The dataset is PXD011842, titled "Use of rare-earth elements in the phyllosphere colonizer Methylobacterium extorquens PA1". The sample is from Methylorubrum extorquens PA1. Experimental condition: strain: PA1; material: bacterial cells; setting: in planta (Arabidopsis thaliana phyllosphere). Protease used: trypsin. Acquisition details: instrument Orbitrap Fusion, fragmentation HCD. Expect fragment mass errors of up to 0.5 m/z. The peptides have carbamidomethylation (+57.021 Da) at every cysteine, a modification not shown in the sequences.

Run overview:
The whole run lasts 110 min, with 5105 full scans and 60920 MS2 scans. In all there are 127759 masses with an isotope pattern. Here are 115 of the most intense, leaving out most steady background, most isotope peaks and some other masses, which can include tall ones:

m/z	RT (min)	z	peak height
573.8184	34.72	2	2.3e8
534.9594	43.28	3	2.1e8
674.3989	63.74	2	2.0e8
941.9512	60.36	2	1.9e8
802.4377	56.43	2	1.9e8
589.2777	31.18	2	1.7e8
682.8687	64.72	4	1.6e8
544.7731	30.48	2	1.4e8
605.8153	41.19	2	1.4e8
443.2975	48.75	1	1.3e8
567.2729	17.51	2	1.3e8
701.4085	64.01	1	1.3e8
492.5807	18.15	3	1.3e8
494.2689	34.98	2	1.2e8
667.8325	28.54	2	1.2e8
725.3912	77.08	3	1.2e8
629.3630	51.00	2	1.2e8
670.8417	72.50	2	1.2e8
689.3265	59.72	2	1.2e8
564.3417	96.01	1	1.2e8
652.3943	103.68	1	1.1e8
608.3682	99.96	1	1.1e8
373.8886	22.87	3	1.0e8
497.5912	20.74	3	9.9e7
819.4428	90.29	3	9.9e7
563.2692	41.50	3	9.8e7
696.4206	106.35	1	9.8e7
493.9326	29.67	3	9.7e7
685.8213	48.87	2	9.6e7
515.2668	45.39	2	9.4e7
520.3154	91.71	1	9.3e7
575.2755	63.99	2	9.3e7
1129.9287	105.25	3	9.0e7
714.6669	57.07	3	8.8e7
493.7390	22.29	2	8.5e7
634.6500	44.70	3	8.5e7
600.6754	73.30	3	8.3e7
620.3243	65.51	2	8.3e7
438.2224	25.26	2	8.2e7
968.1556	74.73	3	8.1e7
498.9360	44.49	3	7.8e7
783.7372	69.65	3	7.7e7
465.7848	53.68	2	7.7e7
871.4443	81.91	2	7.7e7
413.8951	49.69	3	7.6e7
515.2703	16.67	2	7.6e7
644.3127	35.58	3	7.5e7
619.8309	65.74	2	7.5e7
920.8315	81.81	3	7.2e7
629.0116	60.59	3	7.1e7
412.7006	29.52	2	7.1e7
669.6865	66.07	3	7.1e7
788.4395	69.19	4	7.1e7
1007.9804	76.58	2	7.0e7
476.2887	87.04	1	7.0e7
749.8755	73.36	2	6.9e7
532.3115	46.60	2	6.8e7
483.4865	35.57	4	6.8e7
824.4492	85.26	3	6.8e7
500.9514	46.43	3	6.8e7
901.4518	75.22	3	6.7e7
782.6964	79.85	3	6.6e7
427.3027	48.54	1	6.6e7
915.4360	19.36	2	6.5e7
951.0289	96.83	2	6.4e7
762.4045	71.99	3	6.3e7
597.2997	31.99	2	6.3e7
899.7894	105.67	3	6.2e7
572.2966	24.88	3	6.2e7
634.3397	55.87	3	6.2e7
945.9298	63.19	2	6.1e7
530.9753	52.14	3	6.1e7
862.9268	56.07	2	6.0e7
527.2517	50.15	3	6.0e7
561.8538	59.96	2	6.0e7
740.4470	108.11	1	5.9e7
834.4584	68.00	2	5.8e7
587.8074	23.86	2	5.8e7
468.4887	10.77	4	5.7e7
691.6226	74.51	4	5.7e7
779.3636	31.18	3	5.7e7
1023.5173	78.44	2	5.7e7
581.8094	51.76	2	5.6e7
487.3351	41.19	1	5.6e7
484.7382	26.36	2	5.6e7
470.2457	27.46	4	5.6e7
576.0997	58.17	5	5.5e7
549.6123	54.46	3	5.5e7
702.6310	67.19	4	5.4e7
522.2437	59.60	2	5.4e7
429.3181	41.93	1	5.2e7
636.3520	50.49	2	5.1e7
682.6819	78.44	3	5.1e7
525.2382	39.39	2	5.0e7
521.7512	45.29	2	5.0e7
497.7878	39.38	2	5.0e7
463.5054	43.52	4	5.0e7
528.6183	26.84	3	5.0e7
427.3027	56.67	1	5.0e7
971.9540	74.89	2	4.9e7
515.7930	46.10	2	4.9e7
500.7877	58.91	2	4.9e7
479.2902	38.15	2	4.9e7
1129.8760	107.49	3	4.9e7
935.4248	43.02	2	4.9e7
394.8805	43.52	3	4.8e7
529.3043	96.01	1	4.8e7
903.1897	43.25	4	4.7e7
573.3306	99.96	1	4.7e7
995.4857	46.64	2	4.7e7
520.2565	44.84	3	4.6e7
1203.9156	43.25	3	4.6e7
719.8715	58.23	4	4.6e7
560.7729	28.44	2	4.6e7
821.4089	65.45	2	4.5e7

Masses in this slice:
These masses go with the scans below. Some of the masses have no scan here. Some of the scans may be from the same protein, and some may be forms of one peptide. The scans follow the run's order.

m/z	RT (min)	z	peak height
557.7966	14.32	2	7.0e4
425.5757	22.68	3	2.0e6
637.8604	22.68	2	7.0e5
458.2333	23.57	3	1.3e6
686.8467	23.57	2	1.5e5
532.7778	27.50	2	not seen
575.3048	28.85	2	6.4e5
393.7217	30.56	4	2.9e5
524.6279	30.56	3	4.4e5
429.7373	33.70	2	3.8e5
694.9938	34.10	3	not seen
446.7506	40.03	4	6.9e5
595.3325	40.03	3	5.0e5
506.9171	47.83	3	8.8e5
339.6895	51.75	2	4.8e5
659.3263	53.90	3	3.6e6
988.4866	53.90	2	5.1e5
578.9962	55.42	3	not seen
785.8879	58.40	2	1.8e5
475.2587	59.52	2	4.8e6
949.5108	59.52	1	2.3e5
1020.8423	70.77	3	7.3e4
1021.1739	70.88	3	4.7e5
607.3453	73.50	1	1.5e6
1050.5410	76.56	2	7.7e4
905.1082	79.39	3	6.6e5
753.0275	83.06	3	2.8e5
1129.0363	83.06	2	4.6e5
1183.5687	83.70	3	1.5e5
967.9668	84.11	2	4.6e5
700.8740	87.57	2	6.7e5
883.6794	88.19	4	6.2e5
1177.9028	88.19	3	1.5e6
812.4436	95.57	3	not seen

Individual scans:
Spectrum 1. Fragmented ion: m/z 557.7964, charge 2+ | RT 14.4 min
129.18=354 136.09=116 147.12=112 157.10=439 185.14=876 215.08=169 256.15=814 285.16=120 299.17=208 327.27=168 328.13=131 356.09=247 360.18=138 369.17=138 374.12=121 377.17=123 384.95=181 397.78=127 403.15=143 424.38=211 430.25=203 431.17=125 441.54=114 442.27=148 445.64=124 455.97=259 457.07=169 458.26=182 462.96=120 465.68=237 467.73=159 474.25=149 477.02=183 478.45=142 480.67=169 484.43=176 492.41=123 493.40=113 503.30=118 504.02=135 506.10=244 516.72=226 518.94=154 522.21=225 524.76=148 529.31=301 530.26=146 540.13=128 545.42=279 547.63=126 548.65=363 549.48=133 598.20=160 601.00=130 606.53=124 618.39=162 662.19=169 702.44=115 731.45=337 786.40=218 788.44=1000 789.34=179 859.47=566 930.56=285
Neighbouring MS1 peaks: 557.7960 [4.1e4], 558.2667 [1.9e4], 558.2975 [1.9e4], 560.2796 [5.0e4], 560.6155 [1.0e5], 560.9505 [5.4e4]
Rank 1: LAAAGGEANAAAK
Confidence: 0.99
Next best: none found
Fragment ions:
- y1-H2O+, 129.18
- y1+, 147.12
- a2+, 157.10
- b2+, 185.14
- b3+, 256.15
- a4+, 299.17
- b4+, 327.27
- y4+, 360.18
- y10++, 430.25
- y5+, 474.25
- y6+, 545.42
- prec-H2O++, 548.65
- y8+, 731.45
- y9+, 788.44
- y9+ iso1, 789.34
- y10+, 859.47
- y11+, 930.56

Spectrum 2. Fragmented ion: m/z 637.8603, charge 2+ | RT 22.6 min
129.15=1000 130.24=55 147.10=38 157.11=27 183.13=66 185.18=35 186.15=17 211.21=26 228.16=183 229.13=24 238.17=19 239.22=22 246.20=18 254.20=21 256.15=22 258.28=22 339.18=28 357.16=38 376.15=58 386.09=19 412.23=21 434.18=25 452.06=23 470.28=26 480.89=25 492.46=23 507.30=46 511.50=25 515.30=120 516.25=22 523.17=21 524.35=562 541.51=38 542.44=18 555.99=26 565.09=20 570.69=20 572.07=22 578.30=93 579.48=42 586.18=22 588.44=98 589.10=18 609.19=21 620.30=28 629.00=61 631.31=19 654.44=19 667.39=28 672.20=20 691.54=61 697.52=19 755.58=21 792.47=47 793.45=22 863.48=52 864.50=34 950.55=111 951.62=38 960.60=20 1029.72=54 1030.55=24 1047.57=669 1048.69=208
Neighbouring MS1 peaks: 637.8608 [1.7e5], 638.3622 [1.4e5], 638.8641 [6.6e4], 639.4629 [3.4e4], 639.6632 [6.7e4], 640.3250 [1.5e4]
Rank 1: VKPSATIAMTQK
Confidence: 0.99
Next best: none found
Fragment ions:
- y1-H2O+, 129.15
- y1+, 147.10
- b2-NH3+, 211.21
- b2+, 228.16
- y3+, 376.15
- b4+, 412.23
- y4+, 507.30
- y10-H2O++, 515.30
- y10++, 524.35
- y5+, 578.30
- y5+ iso1, 579.48
- y11++, 588.44
- prec-H2O++, 629.00
- y6+, 691.54
- b7+, 697.52
- y7+, 792.47
- y7+ iso1, 793.45
- y8+, 863.48
- y8+ iso1, 864.50
- y9+, 950.55
- y9+ iso1, 951.62
- y10+, 1047.57
- y10+ iso1, 1048.69

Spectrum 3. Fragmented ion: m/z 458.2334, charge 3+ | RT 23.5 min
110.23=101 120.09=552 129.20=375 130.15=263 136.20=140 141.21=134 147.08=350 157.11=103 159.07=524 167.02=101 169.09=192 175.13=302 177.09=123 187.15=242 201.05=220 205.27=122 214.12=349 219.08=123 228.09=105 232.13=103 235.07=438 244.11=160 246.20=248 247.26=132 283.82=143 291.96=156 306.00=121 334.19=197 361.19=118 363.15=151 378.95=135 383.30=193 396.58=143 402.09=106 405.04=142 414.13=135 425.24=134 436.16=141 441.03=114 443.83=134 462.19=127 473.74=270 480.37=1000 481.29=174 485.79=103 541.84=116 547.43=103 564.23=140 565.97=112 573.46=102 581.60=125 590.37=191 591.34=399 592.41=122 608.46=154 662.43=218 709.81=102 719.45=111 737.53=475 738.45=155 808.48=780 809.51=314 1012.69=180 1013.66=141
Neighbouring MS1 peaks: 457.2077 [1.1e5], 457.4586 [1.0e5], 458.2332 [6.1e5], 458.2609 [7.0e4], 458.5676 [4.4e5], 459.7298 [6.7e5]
Rank 1: VSSSGFAEQPHVK
Confidence: 0.99
Next best: none found
Fragment ions:
- imm H, 110.23
- imm F, 120.09
- y1-H2O+, 129.20
- y1+, 147.08
- a2+, 159.07
- b2+, 187.15
- y2+, 246.20
- b4+, 361.19
- y3+, 383.30
- y7++, 405.04
- y4+, 480.37
- y4+ iso1, 481.29
- b11++, 564.23
- y5-H2O+, 590.37
- y5-NH3+, 591.34
- y5-NH3+ iso1, 592.41
- y5+, 608.46
- y6-H2O+, 719.45
- y6+, 737.53
- y6+ iso1, 738.45
- y7+, 808.48
- y7+ iso1, 809.51
- y9+, 1012.69
- y9+ iso1, 1013.66

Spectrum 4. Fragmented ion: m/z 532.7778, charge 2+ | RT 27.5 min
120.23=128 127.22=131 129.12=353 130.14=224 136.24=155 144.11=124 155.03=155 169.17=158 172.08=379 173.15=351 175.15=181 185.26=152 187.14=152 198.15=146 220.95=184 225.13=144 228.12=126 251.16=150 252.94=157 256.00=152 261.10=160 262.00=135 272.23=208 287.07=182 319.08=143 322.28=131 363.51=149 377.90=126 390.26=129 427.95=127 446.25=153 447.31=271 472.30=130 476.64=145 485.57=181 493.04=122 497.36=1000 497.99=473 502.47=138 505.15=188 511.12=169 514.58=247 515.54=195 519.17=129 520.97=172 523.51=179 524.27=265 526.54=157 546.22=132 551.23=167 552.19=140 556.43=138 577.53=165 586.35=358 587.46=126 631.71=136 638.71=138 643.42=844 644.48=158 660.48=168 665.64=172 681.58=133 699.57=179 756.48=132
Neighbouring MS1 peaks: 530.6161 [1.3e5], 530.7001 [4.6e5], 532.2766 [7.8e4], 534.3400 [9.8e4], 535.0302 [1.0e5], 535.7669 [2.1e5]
Rank 1: not identified

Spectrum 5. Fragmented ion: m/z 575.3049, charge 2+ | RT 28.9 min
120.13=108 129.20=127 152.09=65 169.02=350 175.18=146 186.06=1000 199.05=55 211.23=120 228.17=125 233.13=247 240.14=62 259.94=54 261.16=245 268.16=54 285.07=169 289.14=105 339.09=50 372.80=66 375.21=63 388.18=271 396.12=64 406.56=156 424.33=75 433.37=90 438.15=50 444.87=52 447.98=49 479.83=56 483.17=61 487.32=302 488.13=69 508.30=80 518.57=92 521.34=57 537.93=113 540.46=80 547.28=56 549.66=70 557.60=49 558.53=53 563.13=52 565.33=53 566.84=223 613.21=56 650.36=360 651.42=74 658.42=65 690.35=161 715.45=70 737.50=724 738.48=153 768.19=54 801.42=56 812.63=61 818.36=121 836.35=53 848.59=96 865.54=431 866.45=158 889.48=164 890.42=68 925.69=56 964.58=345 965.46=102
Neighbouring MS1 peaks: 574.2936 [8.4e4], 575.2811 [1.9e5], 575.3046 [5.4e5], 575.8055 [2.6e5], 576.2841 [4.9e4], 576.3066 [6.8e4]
Rank 1: GQVQSYVVNR
Confidence: 0.99
Next best: none found
Fragment ions:
- b2-NH3+, 169.02
- y1+, 175.18
- b2+, 186.06
- b3-NH3+, 268.16
- b3+, 285.07
- y2+, 289.14
- y3+, 388.18
- b4-NH3+, 396.12
- y7++, 433.37
- y4+, 487.32
- y4+ iso1, 488.13
- y9-H2O++, 537.93
- y5+, 650.36
- y5+ iso1, 651.42
- y6+, 737.50
- y6+ iso1, 738.48
- y7+, 865.54
- y7+ iso1, 866.45
- y8+, 964.58
- y8+ iso1, 965.46

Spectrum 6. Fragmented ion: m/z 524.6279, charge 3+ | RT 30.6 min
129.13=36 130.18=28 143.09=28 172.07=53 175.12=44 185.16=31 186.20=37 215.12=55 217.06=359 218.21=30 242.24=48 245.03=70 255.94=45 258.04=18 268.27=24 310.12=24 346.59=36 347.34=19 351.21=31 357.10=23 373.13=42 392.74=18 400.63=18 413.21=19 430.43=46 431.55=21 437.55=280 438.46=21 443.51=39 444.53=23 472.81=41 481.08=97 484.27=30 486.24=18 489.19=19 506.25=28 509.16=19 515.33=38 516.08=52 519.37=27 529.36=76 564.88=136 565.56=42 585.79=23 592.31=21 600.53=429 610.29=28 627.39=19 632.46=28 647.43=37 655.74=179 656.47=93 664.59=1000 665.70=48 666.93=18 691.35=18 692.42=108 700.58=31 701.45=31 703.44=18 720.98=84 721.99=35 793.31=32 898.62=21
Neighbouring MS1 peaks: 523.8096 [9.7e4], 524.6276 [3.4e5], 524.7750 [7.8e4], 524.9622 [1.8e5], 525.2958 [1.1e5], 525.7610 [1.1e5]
Rank 1: MIQAALKDRDIAAR
Confidence: 0.99
Next best: none found
Fragment ions:
- y1+, 175.12
- a2+, 217.06
- b2+, 245.03
- b3+, 373.13
- y8++, 472.81
- y13+++, 481.08
- b5+, 515.33
- y9++, 529.36
- y10++, 564.88
- y11++, 600.53
- b6-H2O+, 610.29
- y12++, 664.59
- y13++, 720.98

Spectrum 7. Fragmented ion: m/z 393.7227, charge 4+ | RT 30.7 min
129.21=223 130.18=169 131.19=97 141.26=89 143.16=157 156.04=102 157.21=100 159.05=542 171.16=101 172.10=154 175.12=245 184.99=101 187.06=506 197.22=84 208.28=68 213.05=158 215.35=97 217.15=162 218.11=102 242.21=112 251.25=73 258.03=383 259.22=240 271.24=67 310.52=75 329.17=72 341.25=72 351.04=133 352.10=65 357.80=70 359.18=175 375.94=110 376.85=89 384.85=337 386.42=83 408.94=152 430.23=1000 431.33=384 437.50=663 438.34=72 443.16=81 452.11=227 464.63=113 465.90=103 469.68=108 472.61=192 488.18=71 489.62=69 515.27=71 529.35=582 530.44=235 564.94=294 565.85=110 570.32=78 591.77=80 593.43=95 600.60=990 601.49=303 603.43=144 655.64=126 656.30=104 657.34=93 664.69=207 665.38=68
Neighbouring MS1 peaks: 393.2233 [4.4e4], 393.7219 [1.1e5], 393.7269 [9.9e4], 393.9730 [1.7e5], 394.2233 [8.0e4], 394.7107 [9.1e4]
The same neutral mass as scan 6, in a different charge state and at about the same time. Recurring here: scan 6's b5+, y1+, y9++, y10++, y11++ and y12++.
Rank 1: MIQAALKDRDIAAR
Confidence: 0.99
Next best: none found
Fragment ions:
- y3++, 159.05
- y1+, 175.12
- a2+, 217.15
- y7++, 408.94
- y4+, 430.23
- y4+ iso1, 431.33
- b5+, 515.27
- y9++, 529.35
- y10++, 564.94
- y11++, 600.60
- y12++, 664.69

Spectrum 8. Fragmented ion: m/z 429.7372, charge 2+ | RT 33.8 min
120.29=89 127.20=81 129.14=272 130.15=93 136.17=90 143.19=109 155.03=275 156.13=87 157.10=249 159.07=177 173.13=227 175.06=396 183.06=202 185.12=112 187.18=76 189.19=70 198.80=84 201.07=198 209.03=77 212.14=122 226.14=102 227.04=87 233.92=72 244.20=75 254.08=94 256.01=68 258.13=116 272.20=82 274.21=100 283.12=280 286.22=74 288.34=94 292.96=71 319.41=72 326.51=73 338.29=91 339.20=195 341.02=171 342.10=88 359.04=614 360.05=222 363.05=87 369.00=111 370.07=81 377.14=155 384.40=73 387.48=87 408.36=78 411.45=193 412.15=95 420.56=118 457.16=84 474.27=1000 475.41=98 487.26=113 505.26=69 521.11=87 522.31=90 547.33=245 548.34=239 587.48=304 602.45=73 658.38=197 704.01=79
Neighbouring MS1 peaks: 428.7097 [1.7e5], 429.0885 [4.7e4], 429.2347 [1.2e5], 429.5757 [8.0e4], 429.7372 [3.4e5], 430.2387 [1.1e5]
Rank 1: EAAIDAIR
Confidence: 0.99
Next best: none found
Fragment ions:
- y1-H2O+, 157.10
- a2+, 173.13
- y1+, 175.06
- b2-H2O+, 183.06
- b2+, 201.07
- a3+, 244.20
- b3-H2O+, 254.08
- b3+, 272.20
- y2+, 288.34
- y3+, 359.04
- y4+, 474.27
- y4+ iso1, 475.41
- y5+, 587.48
- y6+, 658.38

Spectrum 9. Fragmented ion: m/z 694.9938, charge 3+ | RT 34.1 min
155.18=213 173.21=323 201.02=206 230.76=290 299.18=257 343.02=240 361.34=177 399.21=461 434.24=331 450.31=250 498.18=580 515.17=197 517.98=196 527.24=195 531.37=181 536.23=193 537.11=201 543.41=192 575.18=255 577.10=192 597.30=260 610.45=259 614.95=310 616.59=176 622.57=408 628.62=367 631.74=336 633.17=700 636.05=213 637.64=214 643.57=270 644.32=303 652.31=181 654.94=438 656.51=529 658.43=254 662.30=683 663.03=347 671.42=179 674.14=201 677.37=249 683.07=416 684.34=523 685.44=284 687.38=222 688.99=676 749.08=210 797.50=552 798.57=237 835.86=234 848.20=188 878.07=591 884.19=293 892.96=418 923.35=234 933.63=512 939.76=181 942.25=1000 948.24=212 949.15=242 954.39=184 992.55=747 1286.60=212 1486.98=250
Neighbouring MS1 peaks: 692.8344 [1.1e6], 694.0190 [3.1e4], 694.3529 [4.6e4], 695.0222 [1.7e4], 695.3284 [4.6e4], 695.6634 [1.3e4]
Rank 1: VTQEEEREGLDIADHGER
Confidence: 0.90
Next best: none found
Fragment ions:
- a2+, 173.21
- b2+, 201.02
- y3+, 361.34
- y7++, 399.21
- y4+, 498.18
- b15+++, 575.18
- y11-H2O++, 597.30
- y16+++, 628.62
- y17+++, 662.30
- y6+, 684.34
- y6+ iso1, 685.44
- prec-H2O+++, 688.99
- y13++, 749.08
- y7+, 797.50
- y7+ iso1, 798.57
- y15++, 878.07
- y16++, 942.25
- y17++, 992.55
- b11+, 1286.60

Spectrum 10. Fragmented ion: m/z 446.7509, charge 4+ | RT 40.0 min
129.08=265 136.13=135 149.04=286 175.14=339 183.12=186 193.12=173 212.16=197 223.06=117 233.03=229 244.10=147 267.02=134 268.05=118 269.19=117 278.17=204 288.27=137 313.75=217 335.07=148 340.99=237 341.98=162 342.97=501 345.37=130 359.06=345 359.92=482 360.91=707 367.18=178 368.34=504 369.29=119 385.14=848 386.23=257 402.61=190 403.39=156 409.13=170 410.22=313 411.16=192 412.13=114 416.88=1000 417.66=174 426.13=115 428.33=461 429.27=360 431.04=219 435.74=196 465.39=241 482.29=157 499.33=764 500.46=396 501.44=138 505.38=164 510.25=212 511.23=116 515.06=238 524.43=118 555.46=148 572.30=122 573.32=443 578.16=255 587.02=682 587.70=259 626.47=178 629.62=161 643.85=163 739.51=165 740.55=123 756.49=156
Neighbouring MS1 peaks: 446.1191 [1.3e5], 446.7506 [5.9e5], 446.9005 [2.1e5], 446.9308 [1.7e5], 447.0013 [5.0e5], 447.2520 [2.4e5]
Rank 1: RGETKYPPVSGINPLR
Confidence: 0.99
Next best: none found
Fragment ions:
- a1+, 129.08
- imm Y, 136.13
- y1+, 175.14
- y2+, 288.27
- b3+, 342.97
- b6++, 368.34
- y3+, 385.14
- y3+ iso1, 386.23
- b7++, 416.88
- b4-H2O+, 426.13
- y8++, 428.33
- b8++, 465.39
- y4+, 499.33
- b9++, 515.06
- b5+, 572.30
- b11++, 587.02
- y7+, 756.49

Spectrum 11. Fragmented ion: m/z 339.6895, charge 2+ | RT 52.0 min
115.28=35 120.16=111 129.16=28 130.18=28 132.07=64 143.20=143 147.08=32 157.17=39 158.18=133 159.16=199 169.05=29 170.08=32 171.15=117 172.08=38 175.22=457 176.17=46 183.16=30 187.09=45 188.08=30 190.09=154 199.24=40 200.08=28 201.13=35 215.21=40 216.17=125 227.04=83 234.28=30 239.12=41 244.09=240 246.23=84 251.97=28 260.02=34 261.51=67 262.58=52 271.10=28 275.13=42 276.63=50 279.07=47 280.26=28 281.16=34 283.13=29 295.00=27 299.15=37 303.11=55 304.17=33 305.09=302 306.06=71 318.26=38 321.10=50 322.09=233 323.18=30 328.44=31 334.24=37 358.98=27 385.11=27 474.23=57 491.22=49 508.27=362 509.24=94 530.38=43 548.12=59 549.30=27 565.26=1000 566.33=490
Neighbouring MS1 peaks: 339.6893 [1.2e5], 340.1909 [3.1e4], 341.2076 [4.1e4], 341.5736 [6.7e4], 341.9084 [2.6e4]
Rank 1: not identified

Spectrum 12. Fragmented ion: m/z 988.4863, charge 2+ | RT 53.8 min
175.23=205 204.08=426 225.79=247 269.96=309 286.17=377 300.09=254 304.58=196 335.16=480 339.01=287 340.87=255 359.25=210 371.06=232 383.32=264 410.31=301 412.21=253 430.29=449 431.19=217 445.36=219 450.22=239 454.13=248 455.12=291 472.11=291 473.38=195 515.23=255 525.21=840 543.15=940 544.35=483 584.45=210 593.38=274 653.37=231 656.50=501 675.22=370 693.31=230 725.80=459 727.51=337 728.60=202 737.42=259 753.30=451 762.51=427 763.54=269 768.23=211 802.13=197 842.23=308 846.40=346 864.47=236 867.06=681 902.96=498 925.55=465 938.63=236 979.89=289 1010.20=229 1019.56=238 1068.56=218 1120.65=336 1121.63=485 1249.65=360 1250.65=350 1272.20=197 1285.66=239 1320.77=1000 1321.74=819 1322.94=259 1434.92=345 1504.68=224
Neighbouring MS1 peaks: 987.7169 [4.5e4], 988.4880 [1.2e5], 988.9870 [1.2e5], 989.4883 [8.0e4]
Rank 1: TAIADAIAETGAESPKDMGK
Confidence: 0.99
Next best: none found
Fragment ions:
- y2+, 204.08
- b3+, 286.17
- y3+, 335.16
- y4+, 450.22
- b5-H2O+, 454.13
- b5+, 472.11
- a6+, 515.23
- b6-H2O+, 525.21
- b6+, 543.15
- b7+, 656.50
- y6+, 675.22
- b8+, 727.51
- b8+ iso1, 728.60
- y15++, 753.30
- y7+, 762.51
- y7+ iso1, 763.54
- y17++, 846.40
- prec-H2O++, 979.89
- y10+, 1019.56
- y11+, 1120.65
- y12+, 1249.65
- y12+ iso1, 1250.65
- y13+, 1320.77
- y13+ iso1, 1321.74
- y15+, 1504.68

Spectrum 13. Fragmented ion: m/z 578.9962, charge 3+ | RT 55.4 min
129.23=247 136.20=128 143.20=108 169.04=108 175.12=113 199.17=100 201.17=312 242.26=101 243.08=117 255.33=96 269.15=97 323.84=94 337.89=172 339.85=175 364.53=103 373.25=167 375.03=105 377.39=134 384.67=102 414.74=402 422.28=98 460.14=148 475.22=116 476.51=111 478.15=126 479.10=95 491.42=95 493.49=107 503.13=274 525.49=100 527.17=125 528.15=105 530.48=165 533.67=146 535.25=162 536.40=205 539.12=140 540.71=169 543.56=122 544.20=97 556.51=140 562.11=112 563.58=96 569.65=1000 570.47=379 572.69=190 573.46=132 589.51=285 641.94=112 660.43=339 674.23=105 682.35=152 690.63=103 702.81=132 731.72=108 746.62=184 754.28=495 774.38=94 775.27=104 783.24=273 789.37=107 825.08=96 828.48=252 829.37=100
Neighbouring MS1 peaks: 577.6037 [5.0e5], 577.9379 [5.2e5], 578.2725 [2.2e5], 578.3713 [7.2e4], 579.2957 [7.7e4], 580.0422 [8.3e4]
Rank 1: DLPKDLPKPAALVSDR
Confidence: 0.99
Next best: none found
Fragment ions:
- y1+, 175.12
- a2+, 201.17
- y8++, 414.74
- b9++ or y14+++, 503.13
- b5+, 569.65
- b5+ iso1, 570.47
- y5+, 589.51
- y6+, 660.43
- b6+, 682.35
- y14++, 754.28
- y8+, 828.48
- y8+ iso1, 829.37

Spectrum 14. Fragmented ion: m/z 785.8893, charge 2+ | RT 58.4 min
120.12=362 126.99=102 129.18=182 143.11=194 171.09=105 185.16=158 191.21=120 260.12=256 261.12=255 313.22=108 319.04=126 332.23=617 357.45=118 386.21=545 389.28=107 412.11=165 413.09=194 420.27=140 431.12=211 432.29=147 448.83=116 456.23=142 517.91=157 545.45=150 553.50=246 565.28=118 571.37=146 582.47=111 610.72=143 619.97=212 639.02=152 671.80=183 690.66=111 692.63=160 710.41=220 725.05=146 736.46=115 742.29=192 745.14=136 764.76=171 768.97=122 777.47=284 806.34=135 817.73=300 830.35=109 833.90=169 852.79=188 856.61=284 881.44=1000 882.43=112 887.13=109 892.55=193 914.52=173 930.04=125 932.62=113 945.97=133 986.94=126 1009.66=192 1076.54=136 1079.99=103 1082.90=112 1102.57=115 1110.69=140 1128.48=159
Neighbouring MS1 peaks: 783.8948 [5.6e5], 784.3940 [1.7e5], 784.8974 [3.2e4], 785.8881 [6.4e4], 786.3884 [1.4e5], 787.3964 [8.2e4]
Rank 1: FLAVMQPAPDDPNR
Confidence: 0.90
Next best: none found
Fragment ions:
- b2+, 261.12
- b3+, 332.23
- y3+, 386.21
- y8+, 881.44
- y8+ iso1, 882.43

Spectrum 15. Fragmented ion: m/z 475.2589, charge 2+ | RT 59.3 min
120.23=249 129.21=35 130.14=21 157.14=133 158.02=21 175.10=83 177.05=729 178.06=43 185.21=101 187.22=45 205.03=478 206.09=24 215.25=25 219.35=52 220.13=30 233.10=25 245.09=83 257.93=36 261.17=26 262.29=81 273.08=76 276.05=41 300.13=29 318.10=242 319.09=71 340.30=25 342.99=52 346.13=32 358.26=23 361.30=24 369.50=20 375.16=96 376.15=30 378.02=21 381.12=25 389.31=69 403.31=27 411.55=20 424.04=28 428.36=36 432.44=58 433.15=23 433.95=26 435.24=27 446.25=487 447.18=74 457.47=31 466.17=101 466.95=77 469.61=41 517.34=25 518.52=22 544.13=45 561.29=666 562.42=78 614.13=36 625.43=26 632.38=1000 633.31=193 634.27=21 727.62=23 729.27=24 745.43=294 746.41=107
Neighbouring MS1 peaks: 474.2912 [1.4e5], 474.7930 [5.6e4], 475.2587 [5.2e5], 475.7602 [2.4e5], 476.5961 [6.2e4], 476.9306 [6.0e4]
Rank 1: GFLADALSR
Confidence: 0.99
Next best: none found
Fragment ions:
- imm F, 120.23
- y1-H2O+, 157.14
- y1+, 175.10
- a2+, 177.05
- b2-H2O+, 187.22
- b2+, 205.03
- y2-NH3+, 245.09
- y2+, 262.29
- b3-H2O+, 300.13
- b3+, 318.10
- y3-NH3+, 358.26
- y3+, 375.16
- y3+ iso1, 376.15
- b4+, 389.31
- y4+, 446.25
- y4+ iso1, 447.18
- prec-H2O++, 466.17
- y5+, 561.29
- y5+ iso1, 562.42
- y6+, 632.38
- y6+ iso1, 633.31
- y7+, 745.43
- y7+ iso1, 746.41

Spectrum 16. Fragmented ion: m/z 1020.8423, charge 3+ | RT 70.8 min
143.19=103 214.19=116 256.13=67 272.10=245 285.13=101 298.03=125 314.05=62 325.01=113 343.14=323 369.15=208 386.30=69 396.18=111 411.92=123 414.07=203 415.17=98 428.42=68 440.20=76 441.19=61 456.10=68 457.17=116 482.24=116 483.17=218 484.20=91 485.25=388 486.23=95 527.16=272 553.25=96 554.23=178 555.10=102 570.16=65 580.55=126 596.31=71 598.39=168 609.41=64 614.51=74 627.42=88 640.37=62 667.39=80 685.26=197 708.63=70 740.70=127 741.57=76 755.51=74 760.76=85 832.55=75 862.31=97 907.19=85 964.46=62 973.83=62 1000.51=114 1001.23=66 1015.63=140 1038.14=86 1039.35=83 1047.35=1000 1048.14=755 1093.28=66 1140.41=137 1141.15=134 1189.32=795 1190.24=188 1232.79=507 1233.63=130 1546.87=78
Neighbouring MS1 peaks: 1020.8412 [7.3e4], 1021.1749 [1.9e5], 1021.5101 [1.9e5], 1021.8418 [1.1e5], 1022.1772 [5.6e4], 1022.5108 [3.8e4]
Rank 1: AAEAAALSPWPGYTEPDYTQTVNGVAKPR
Confidence: 0.90
Next best: none found
Fragment ions:
- b2+, 143.19
- y2+ or b3+, 272.10
- y6++, 314.05
- b4-H2O+, 325.01
- b4+, 343.14
- a5+, 386.30
- b5-H2O+, 396.18
- b5+, 414.07
- a6+, 457.17
- b6+, 485.25
- b6+ iso1, 486.23
- y5-NH3+ or y15-H2O+++, 553.25
- b7+, 598.39
- y6-H2O+, 609.41
- y6+, 627.42
- b8+, 685.26
- y20+++, 760.76
- y25+++, 907.19
- y27+++, 973.83
- y19-H2O++, 1038.14
- y19++, 1047.35
- y20++, 1140.41

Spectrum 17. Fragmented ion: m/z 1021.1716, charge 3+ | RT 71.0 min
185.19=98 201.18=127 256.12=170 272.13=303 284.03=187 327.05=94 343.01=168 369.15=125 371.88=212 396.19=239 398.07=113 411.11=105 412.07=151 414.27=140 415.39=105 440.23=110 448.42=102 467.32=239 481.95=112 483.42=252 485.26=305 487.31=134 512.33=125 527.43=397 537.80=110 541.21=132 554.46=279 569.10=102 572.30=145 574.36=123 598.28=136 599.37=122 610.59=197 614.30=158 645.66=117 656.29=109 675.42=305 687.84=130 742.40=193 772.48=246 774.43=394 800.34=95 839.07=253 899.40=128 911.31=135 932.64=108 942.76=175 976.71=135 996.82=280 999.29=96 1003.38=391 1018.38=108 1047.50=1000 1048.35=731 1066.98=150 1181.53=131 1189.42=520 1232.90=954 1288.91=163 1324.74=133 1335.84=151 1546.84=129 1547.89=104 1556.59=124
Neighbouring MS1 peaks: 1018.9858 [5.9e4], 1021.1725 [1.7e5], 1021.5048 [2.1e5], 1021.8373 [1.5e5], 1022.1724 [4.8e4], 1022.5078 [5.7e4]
Against scan 16, the neutral mass is about 0.99 Da heavier. Shared peaks include scan 16's b5+, b6+, b7+ and y19++.
Rank 1: AAEAAALSPWPGYTEPDYTQTVN[Deamidated]GVAKPR
Confidence: 0.75
Next best: none found
Fragment ions:
- y2+ or b3+, 272.13
- y7++, 371.88
- b5-H2O+, 396.19
- b5+, 414.27
- b6+, 485.26
- b7+, 598.28
- y7+, 742.40
- y18++, 999.29
- y19++, 1047.50
- y21++, 1189.42
- y22++, 1232.90
- y24++, 1324.74
- y14+, 1546.84
- y14+ iso1, 1547.89

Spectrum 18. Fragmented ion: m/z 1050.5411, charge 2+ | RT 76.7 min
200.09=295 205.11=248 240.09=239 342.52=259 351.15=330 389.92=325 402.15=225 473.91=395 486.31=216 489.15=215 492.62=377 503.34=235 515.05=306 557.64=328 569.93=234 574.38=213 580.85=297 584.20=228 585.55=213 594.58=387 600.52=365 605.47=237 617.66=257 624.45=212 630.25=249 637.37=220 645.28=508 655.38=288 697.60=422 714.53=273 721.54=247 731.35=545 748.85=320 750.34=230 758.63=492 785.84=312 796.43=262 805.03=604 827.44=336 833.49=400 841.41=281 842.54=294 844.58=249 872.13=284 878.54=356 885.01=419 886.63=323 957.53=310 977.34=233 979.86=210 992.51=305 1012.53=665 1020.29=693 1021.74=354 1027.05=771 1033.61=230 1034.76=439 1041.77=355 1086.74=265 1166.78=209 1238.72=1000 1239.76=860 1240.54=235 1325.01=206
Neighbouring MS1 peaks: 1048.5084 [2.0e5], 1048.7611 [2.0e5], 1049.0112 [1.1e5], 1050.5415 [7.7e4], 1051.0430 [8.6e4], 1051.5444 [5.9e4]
Rank 1: ISEQGFSLPGQDPVAALNTR
Confidence: 0.90
Next best: none found
Fragment ions:
- y3+, 389.92
- y4-NH3+, 486.31
- y4+, 503.34
- b5+, 515.05
- y5+, 574.38
- y6+, 645.28
- b7-H2O+, 731.35
- y8+, 841.41
- prec-H2O++, 1041.77
- y12+, 1238.72
- y12+ iso1, 1239.76

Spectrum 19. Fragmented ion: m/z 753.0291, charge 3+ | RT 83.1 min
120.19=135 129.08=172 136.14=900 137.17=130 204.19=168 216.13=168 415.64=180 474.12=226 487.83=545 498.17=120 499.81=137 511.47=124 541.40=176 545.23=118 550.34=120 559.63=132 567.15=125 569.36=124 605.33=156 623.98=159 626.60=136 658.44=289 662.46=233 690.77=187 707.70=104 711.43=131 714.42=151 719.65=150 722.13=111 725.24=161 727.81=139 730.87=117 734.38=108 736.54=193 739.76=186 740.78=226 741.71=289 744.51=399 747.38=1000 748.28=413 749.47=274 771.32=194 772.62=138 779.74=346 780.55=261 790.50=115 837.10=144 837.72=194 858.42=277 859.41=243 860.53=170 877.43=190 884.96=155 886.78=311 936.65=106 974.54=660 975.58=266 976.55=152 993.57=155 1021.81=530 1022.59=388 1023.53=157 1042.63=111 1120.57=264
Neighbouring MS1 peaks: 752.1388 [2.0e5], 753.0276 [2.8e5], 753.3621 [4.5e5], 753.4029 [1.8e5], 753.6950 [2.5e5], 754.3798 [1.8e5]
Rank 1: CPVPEGAFYVYPSCAELIGK
Confidence: 0.98
Next best: none found
Fragment ions:
- imm F, 120.19
- imm Y, 136.14
- y2+, 204.19
- y9++, 487.83
- y5-H2O+, 541.40
- y10++, 569.36
- b12++, 690.77
- b7+, 711.43
- b13++, 734.38
- prec-H2O+++, 747.38
- y7+, 790.50
- b8+, 858.42
- y8+, 877.43
- y9+, 974.54
- y9+ iso1, 975.58
- b10+, 1120.57

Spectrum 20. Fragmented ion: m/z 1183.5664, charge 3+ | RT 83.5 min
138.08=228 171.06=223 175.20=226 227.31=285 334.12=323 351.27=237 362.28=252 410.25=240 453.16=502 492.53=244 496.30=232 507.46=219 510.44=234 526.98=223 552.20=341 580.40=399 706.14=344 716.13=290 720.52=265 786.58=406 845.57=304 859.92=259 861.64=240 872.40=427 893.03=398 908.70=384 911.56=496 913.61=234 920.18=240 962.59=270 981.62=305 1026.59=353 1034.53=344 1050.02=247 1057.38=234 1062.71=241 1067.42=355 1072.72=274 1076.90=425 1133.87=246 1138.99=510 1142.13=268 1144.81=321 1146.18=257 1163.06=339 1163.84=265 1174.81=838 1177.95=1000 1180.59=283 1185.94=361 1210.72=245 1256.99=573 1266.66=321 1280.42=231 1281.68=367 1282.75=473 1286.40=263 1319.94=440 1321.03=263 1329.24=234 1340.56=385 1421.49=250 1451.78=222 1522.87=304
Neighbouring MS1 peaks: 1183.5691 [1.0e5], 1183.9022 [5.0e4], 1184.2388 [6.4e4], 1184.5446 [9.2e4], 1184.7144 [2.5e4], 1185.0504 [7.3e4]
Rank 1: AM[Oxidation]DFVQGQQTSGASSISQWAAVAALDGTQEHLAR via the M+1 peak
Confidence: 0.80
Next best: none found
Fragment ions:
- y1+, 175.20
- b3+, 334.12
- y4+, 496.30
- b5+, 580.40
- y8+, 911.56
- y18++, 962.59
- y9+, 1026.59
- y20++, 1062.71
- y11+, 1210.72
- b12+, 1266.66
- y12+, 1281.68
- y14+, 1451.78
- y15+, 1522.87

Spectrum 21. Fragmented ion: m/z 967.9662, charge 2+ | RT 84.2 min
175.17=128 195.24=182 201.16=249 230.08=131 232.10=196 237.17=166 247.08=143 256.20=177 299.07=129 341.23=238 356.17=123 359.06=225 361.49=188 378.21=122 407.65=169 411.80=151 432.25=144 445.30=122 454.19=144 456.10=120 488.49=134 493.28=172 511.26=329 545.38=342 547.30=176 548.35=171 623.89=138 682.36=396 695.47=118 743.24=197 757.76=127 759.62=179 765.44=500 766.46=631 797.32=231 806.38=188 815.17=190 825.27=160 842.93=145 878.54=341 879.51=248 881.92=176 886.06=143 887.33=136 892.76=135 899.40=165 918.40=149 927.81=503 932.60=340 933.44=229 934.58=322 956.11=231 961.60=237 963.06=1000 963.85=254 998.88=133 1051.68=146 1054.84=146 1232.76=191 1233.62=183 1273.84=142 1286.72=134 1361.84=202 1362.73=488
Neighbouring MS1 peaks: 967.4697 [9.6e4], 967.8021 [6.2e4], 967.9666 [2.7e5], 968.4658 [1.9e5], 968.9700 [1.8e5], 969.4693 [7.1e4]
Rank 1: EAASTNPESGLIAFDAWR
Confidence: 0.99
Next best: none found
Fragment ions:
- y1+, 175.17
- b2+, 201.16
- b4-H2O+, 341.23
- y3+ or a5+, 432.25
- y4+, 547.30
- y6+, 765.44
- y7+, 878.54
- y7+ iso1, 879.51
- b9+, 887.33
- y12+, 1361.84

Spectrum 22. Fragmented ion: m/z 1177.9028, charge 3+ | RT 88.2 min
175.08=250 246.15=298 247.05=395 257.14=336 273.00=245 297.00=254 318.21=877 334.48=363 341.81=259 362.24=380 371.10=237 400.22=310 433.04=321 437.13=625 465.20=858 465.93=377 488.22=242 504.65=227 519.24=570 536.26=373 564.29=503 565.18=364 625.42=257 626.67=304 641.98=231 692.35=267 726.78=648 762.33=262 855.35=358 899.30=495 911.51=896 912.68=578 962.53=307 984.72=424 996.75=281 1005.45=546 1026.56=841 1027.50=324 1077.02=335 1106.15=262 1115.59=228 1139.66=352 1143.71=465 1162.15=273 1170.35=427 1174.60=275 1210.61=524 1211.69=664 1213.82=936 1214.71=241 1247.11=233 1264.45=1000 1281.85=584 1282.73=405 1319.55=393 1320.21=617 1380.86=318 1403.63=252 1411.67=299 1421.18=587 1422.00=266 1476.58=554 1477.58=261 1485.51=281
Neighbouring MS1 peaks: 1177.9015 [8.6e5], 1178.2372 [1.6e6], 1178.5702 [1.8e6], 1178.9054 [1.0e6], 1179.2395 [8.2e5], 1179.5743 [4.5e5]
Rank 1: AMDFVQGQQTSGASSISQWAAVAALDGTQEHLAR
Confidence: 0.99
Next best: none found
Fragment ions:
- y1+ or a2+, 175.08
- y2+, 246.15
- b3+, 318.21
- b4+, 465.20
- b5+, 564.29
- y5+, 625.42
- b6+, 692.35
- y8+, 911.51
- y18++, 962.53
- b19-H2O++, 996.75
- b9+ or b19++, 1005.45
- y9+, 1026.56
- y9+ iso1, 1027.50
- y21++, 1106.15
- y10+, 1139.66
- y23++, 1170.35
- y11+, 1210.61
- y24++, 1213.82
- y25++, 1264.45
- y12+, 1281.85
- y12+ iso1, 1282.73
- y13+, 1380.86
- y28-H2O++, 1411.67
- y28++, 1421.18

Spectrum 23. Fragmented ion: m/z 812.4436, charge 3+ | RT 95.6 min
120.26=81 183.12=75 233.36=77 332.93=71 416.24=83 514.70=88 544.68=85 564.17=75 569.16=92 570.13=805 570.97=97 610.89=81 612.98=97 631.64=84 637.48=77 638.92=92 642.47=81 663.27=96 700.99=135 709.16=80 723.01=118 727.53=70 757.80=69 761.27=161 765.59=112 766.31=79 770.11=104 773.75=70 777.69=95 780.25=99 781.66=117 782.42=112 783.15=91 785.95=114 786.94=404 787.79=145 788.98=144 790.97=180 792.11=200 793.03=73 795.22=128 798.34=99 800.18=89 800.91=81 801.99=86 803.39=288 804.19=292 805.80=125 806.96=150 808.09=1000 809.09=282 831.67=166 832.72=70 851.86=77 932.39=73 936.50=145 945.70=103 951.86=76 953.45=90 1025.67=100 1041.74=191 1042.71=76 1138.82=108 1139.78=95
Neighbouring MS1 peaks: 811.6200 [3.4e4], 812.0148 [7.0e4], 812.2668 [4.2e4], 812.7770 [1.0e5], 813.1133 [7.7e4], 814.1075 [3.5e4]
Rank 1: unidentified

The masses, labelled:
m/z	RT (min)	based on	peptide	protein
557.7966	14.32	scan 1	LAAAGGEANAAAK	amtB
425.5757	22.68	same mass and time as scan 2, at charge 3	VKPSATIAMTQK	Aminotransferase (A0A1S1P8P9)
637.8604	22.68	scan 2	VKPSATIAMTQK	Aminotransferase (A0A1S1P8P9)
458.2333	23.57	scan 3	VSSSGFAEQPHVK	Uncharacterized protein (A0AAX3WG69)
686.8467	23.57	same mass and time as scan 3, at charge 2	VSSSGFAEQPHVK	Uncharacterized protein (A0AAX3WG69)
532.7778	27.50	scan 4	unknown	-
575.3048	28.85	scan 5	GQVQSYVVNR	Uncharacterized protein (A0AAX3WG69)
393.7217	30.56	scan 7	MIQAALKDRDIAAR	Glutamyl-tRNA amidotransferase (A0A1S1P4J9)
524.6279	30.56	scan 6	MIQAALKDRDIAAR	Glutamyl-tRNA amidotransferase (A0A1S1P4J9)
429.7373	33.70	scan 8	EAAIDAIR	Aminotransferase (A0A1S1P8P9)
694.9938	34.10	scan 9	VTQEEEREGLDIADHGER	amtB
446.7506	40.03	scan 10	RGETKYPPVSGINPLR	Aminotransferase (A0A1S1P8P9)
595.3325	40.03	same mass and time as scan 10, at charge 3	RGETKYPPVSGINPLR	Aminotransferase (A0A1S1P8P9)
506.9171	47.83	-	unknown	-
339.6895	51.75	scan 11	unknown	-
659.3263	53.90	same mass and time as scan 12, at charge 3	TAIADAIAETGAESPKDMGK	Glutamyl-tRNA amidotransferase (A0A1S1P4J9)
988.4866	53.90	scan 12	TAIADAIAETGAESPKDMGK	Glutamyl-tRNA amidotransferase (A0A1S1P4J9)
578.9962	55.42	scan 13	DLPKDLPKPAALVSDR	Uncharacterized protein (A0A1S1P4F2)
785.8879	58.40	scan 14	FLAVMQPAPDDPNR	Uncharacterized protein (A0A1S1P4F2)
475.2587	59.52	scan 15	GFLADALSR	Aminotransferase (A0A1S1P8P9)
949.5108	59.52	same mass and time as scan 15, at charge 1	GFLADALSR	Aminotransferase (A0A1S1P8P9)
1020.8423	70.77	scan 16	AAEAAALSPWPGYTEPDYTQTVNGVAKPR	Uncharacterized protein (A0A1S1P4F2)
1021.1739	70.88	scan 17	AAEAAALSPWPGYTEPDYTQTVN[Deamidated]GVAKPR (uncertain)	Uncharacterized protein (A0A1S1P4F2), if the peptide is right
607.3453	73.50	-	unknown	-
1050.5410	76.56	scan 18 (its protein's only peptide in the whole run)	ISEQGFSLPGQDPVAALNTR	Winged helix-turn-helix domain-containing protein (A0AAX3WF03) (rests on one peptide)
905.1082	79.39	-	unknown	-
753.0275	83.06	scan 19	CPVPEGAFYVYPSCAELIGK	Aminotransferase (A0A1S1P8P9)
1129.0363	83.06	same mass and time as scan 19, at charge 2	CPVPEGAFYVYPSCAELIGK	Aminotransferase (A0A1S1P8P9)
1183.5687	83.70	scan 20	AM[Oxidation]DFVQGQQTSGASSISQWAAVAALDGTQEHLAR via the M+1 peak (uncertain)	Aminotransferase (A0A1S1P8P9), if the peptide is right
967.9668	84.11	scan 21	EAASTNPESGLIAFDAWR	Uncharacterized protein (A0A1S1P4F2)
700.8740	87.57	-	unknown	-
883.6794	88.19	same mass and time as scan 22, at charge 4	AMDFVQGQQTSGASSISQWAAVAALDGTQEHLAR	Aminotransferase (A0A1S1P8P9)
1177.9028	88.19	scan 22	AMDFVQGQQTSGASSISQWAAVAALDGTQEHLAR	Aminotransferase (A0A1S1P8P9)
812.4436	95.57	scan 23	unknown	-

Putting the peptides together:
- Scans 1 and 9: 2 peptides of Ammonium transporter (amtB, A0A1P8QV61, Methylorubrum extorquens). These scans cover residues 209-221 and 477-494 of its 498 residues.
- Scans 2, 8, 10, 15, 19 and 22: 6 peptides of Aminotransferase (BK022_13195, A0A1S1P8P9, Methylorubrum extorquens). These scans cover residues 2-22, 51-74, 260-293 and 317-336 of its 400 residues. Scan 20 may belong here too.
- Scans 3 and 5: 2 peptides of Uncharacterized protein (KEC54_02605, A0AAX3WG69, Methylorubrum extorquens). These scans cover residues 39-48 and 65-77 of its 157 residues.
- Scans 6, 7 and 12: 2 peptides of Glutamyl-tRNA amidotransferase (BK022_14380, A0A1S1P4J9, Methylorubrum extorquens). These scans cover residues 27-40 and 104-123 of its 152 residues.
- Scans 13, 14, 16 and 21: 4 peptides of Uncharacterized protein (BK022_18835, A0A1S1P4F2, Methylorubrum extorquens). These scans cover residues 31-46, 73-90, 94-122 and 277-290 of its 361 residues. Scan 17 may belong here too.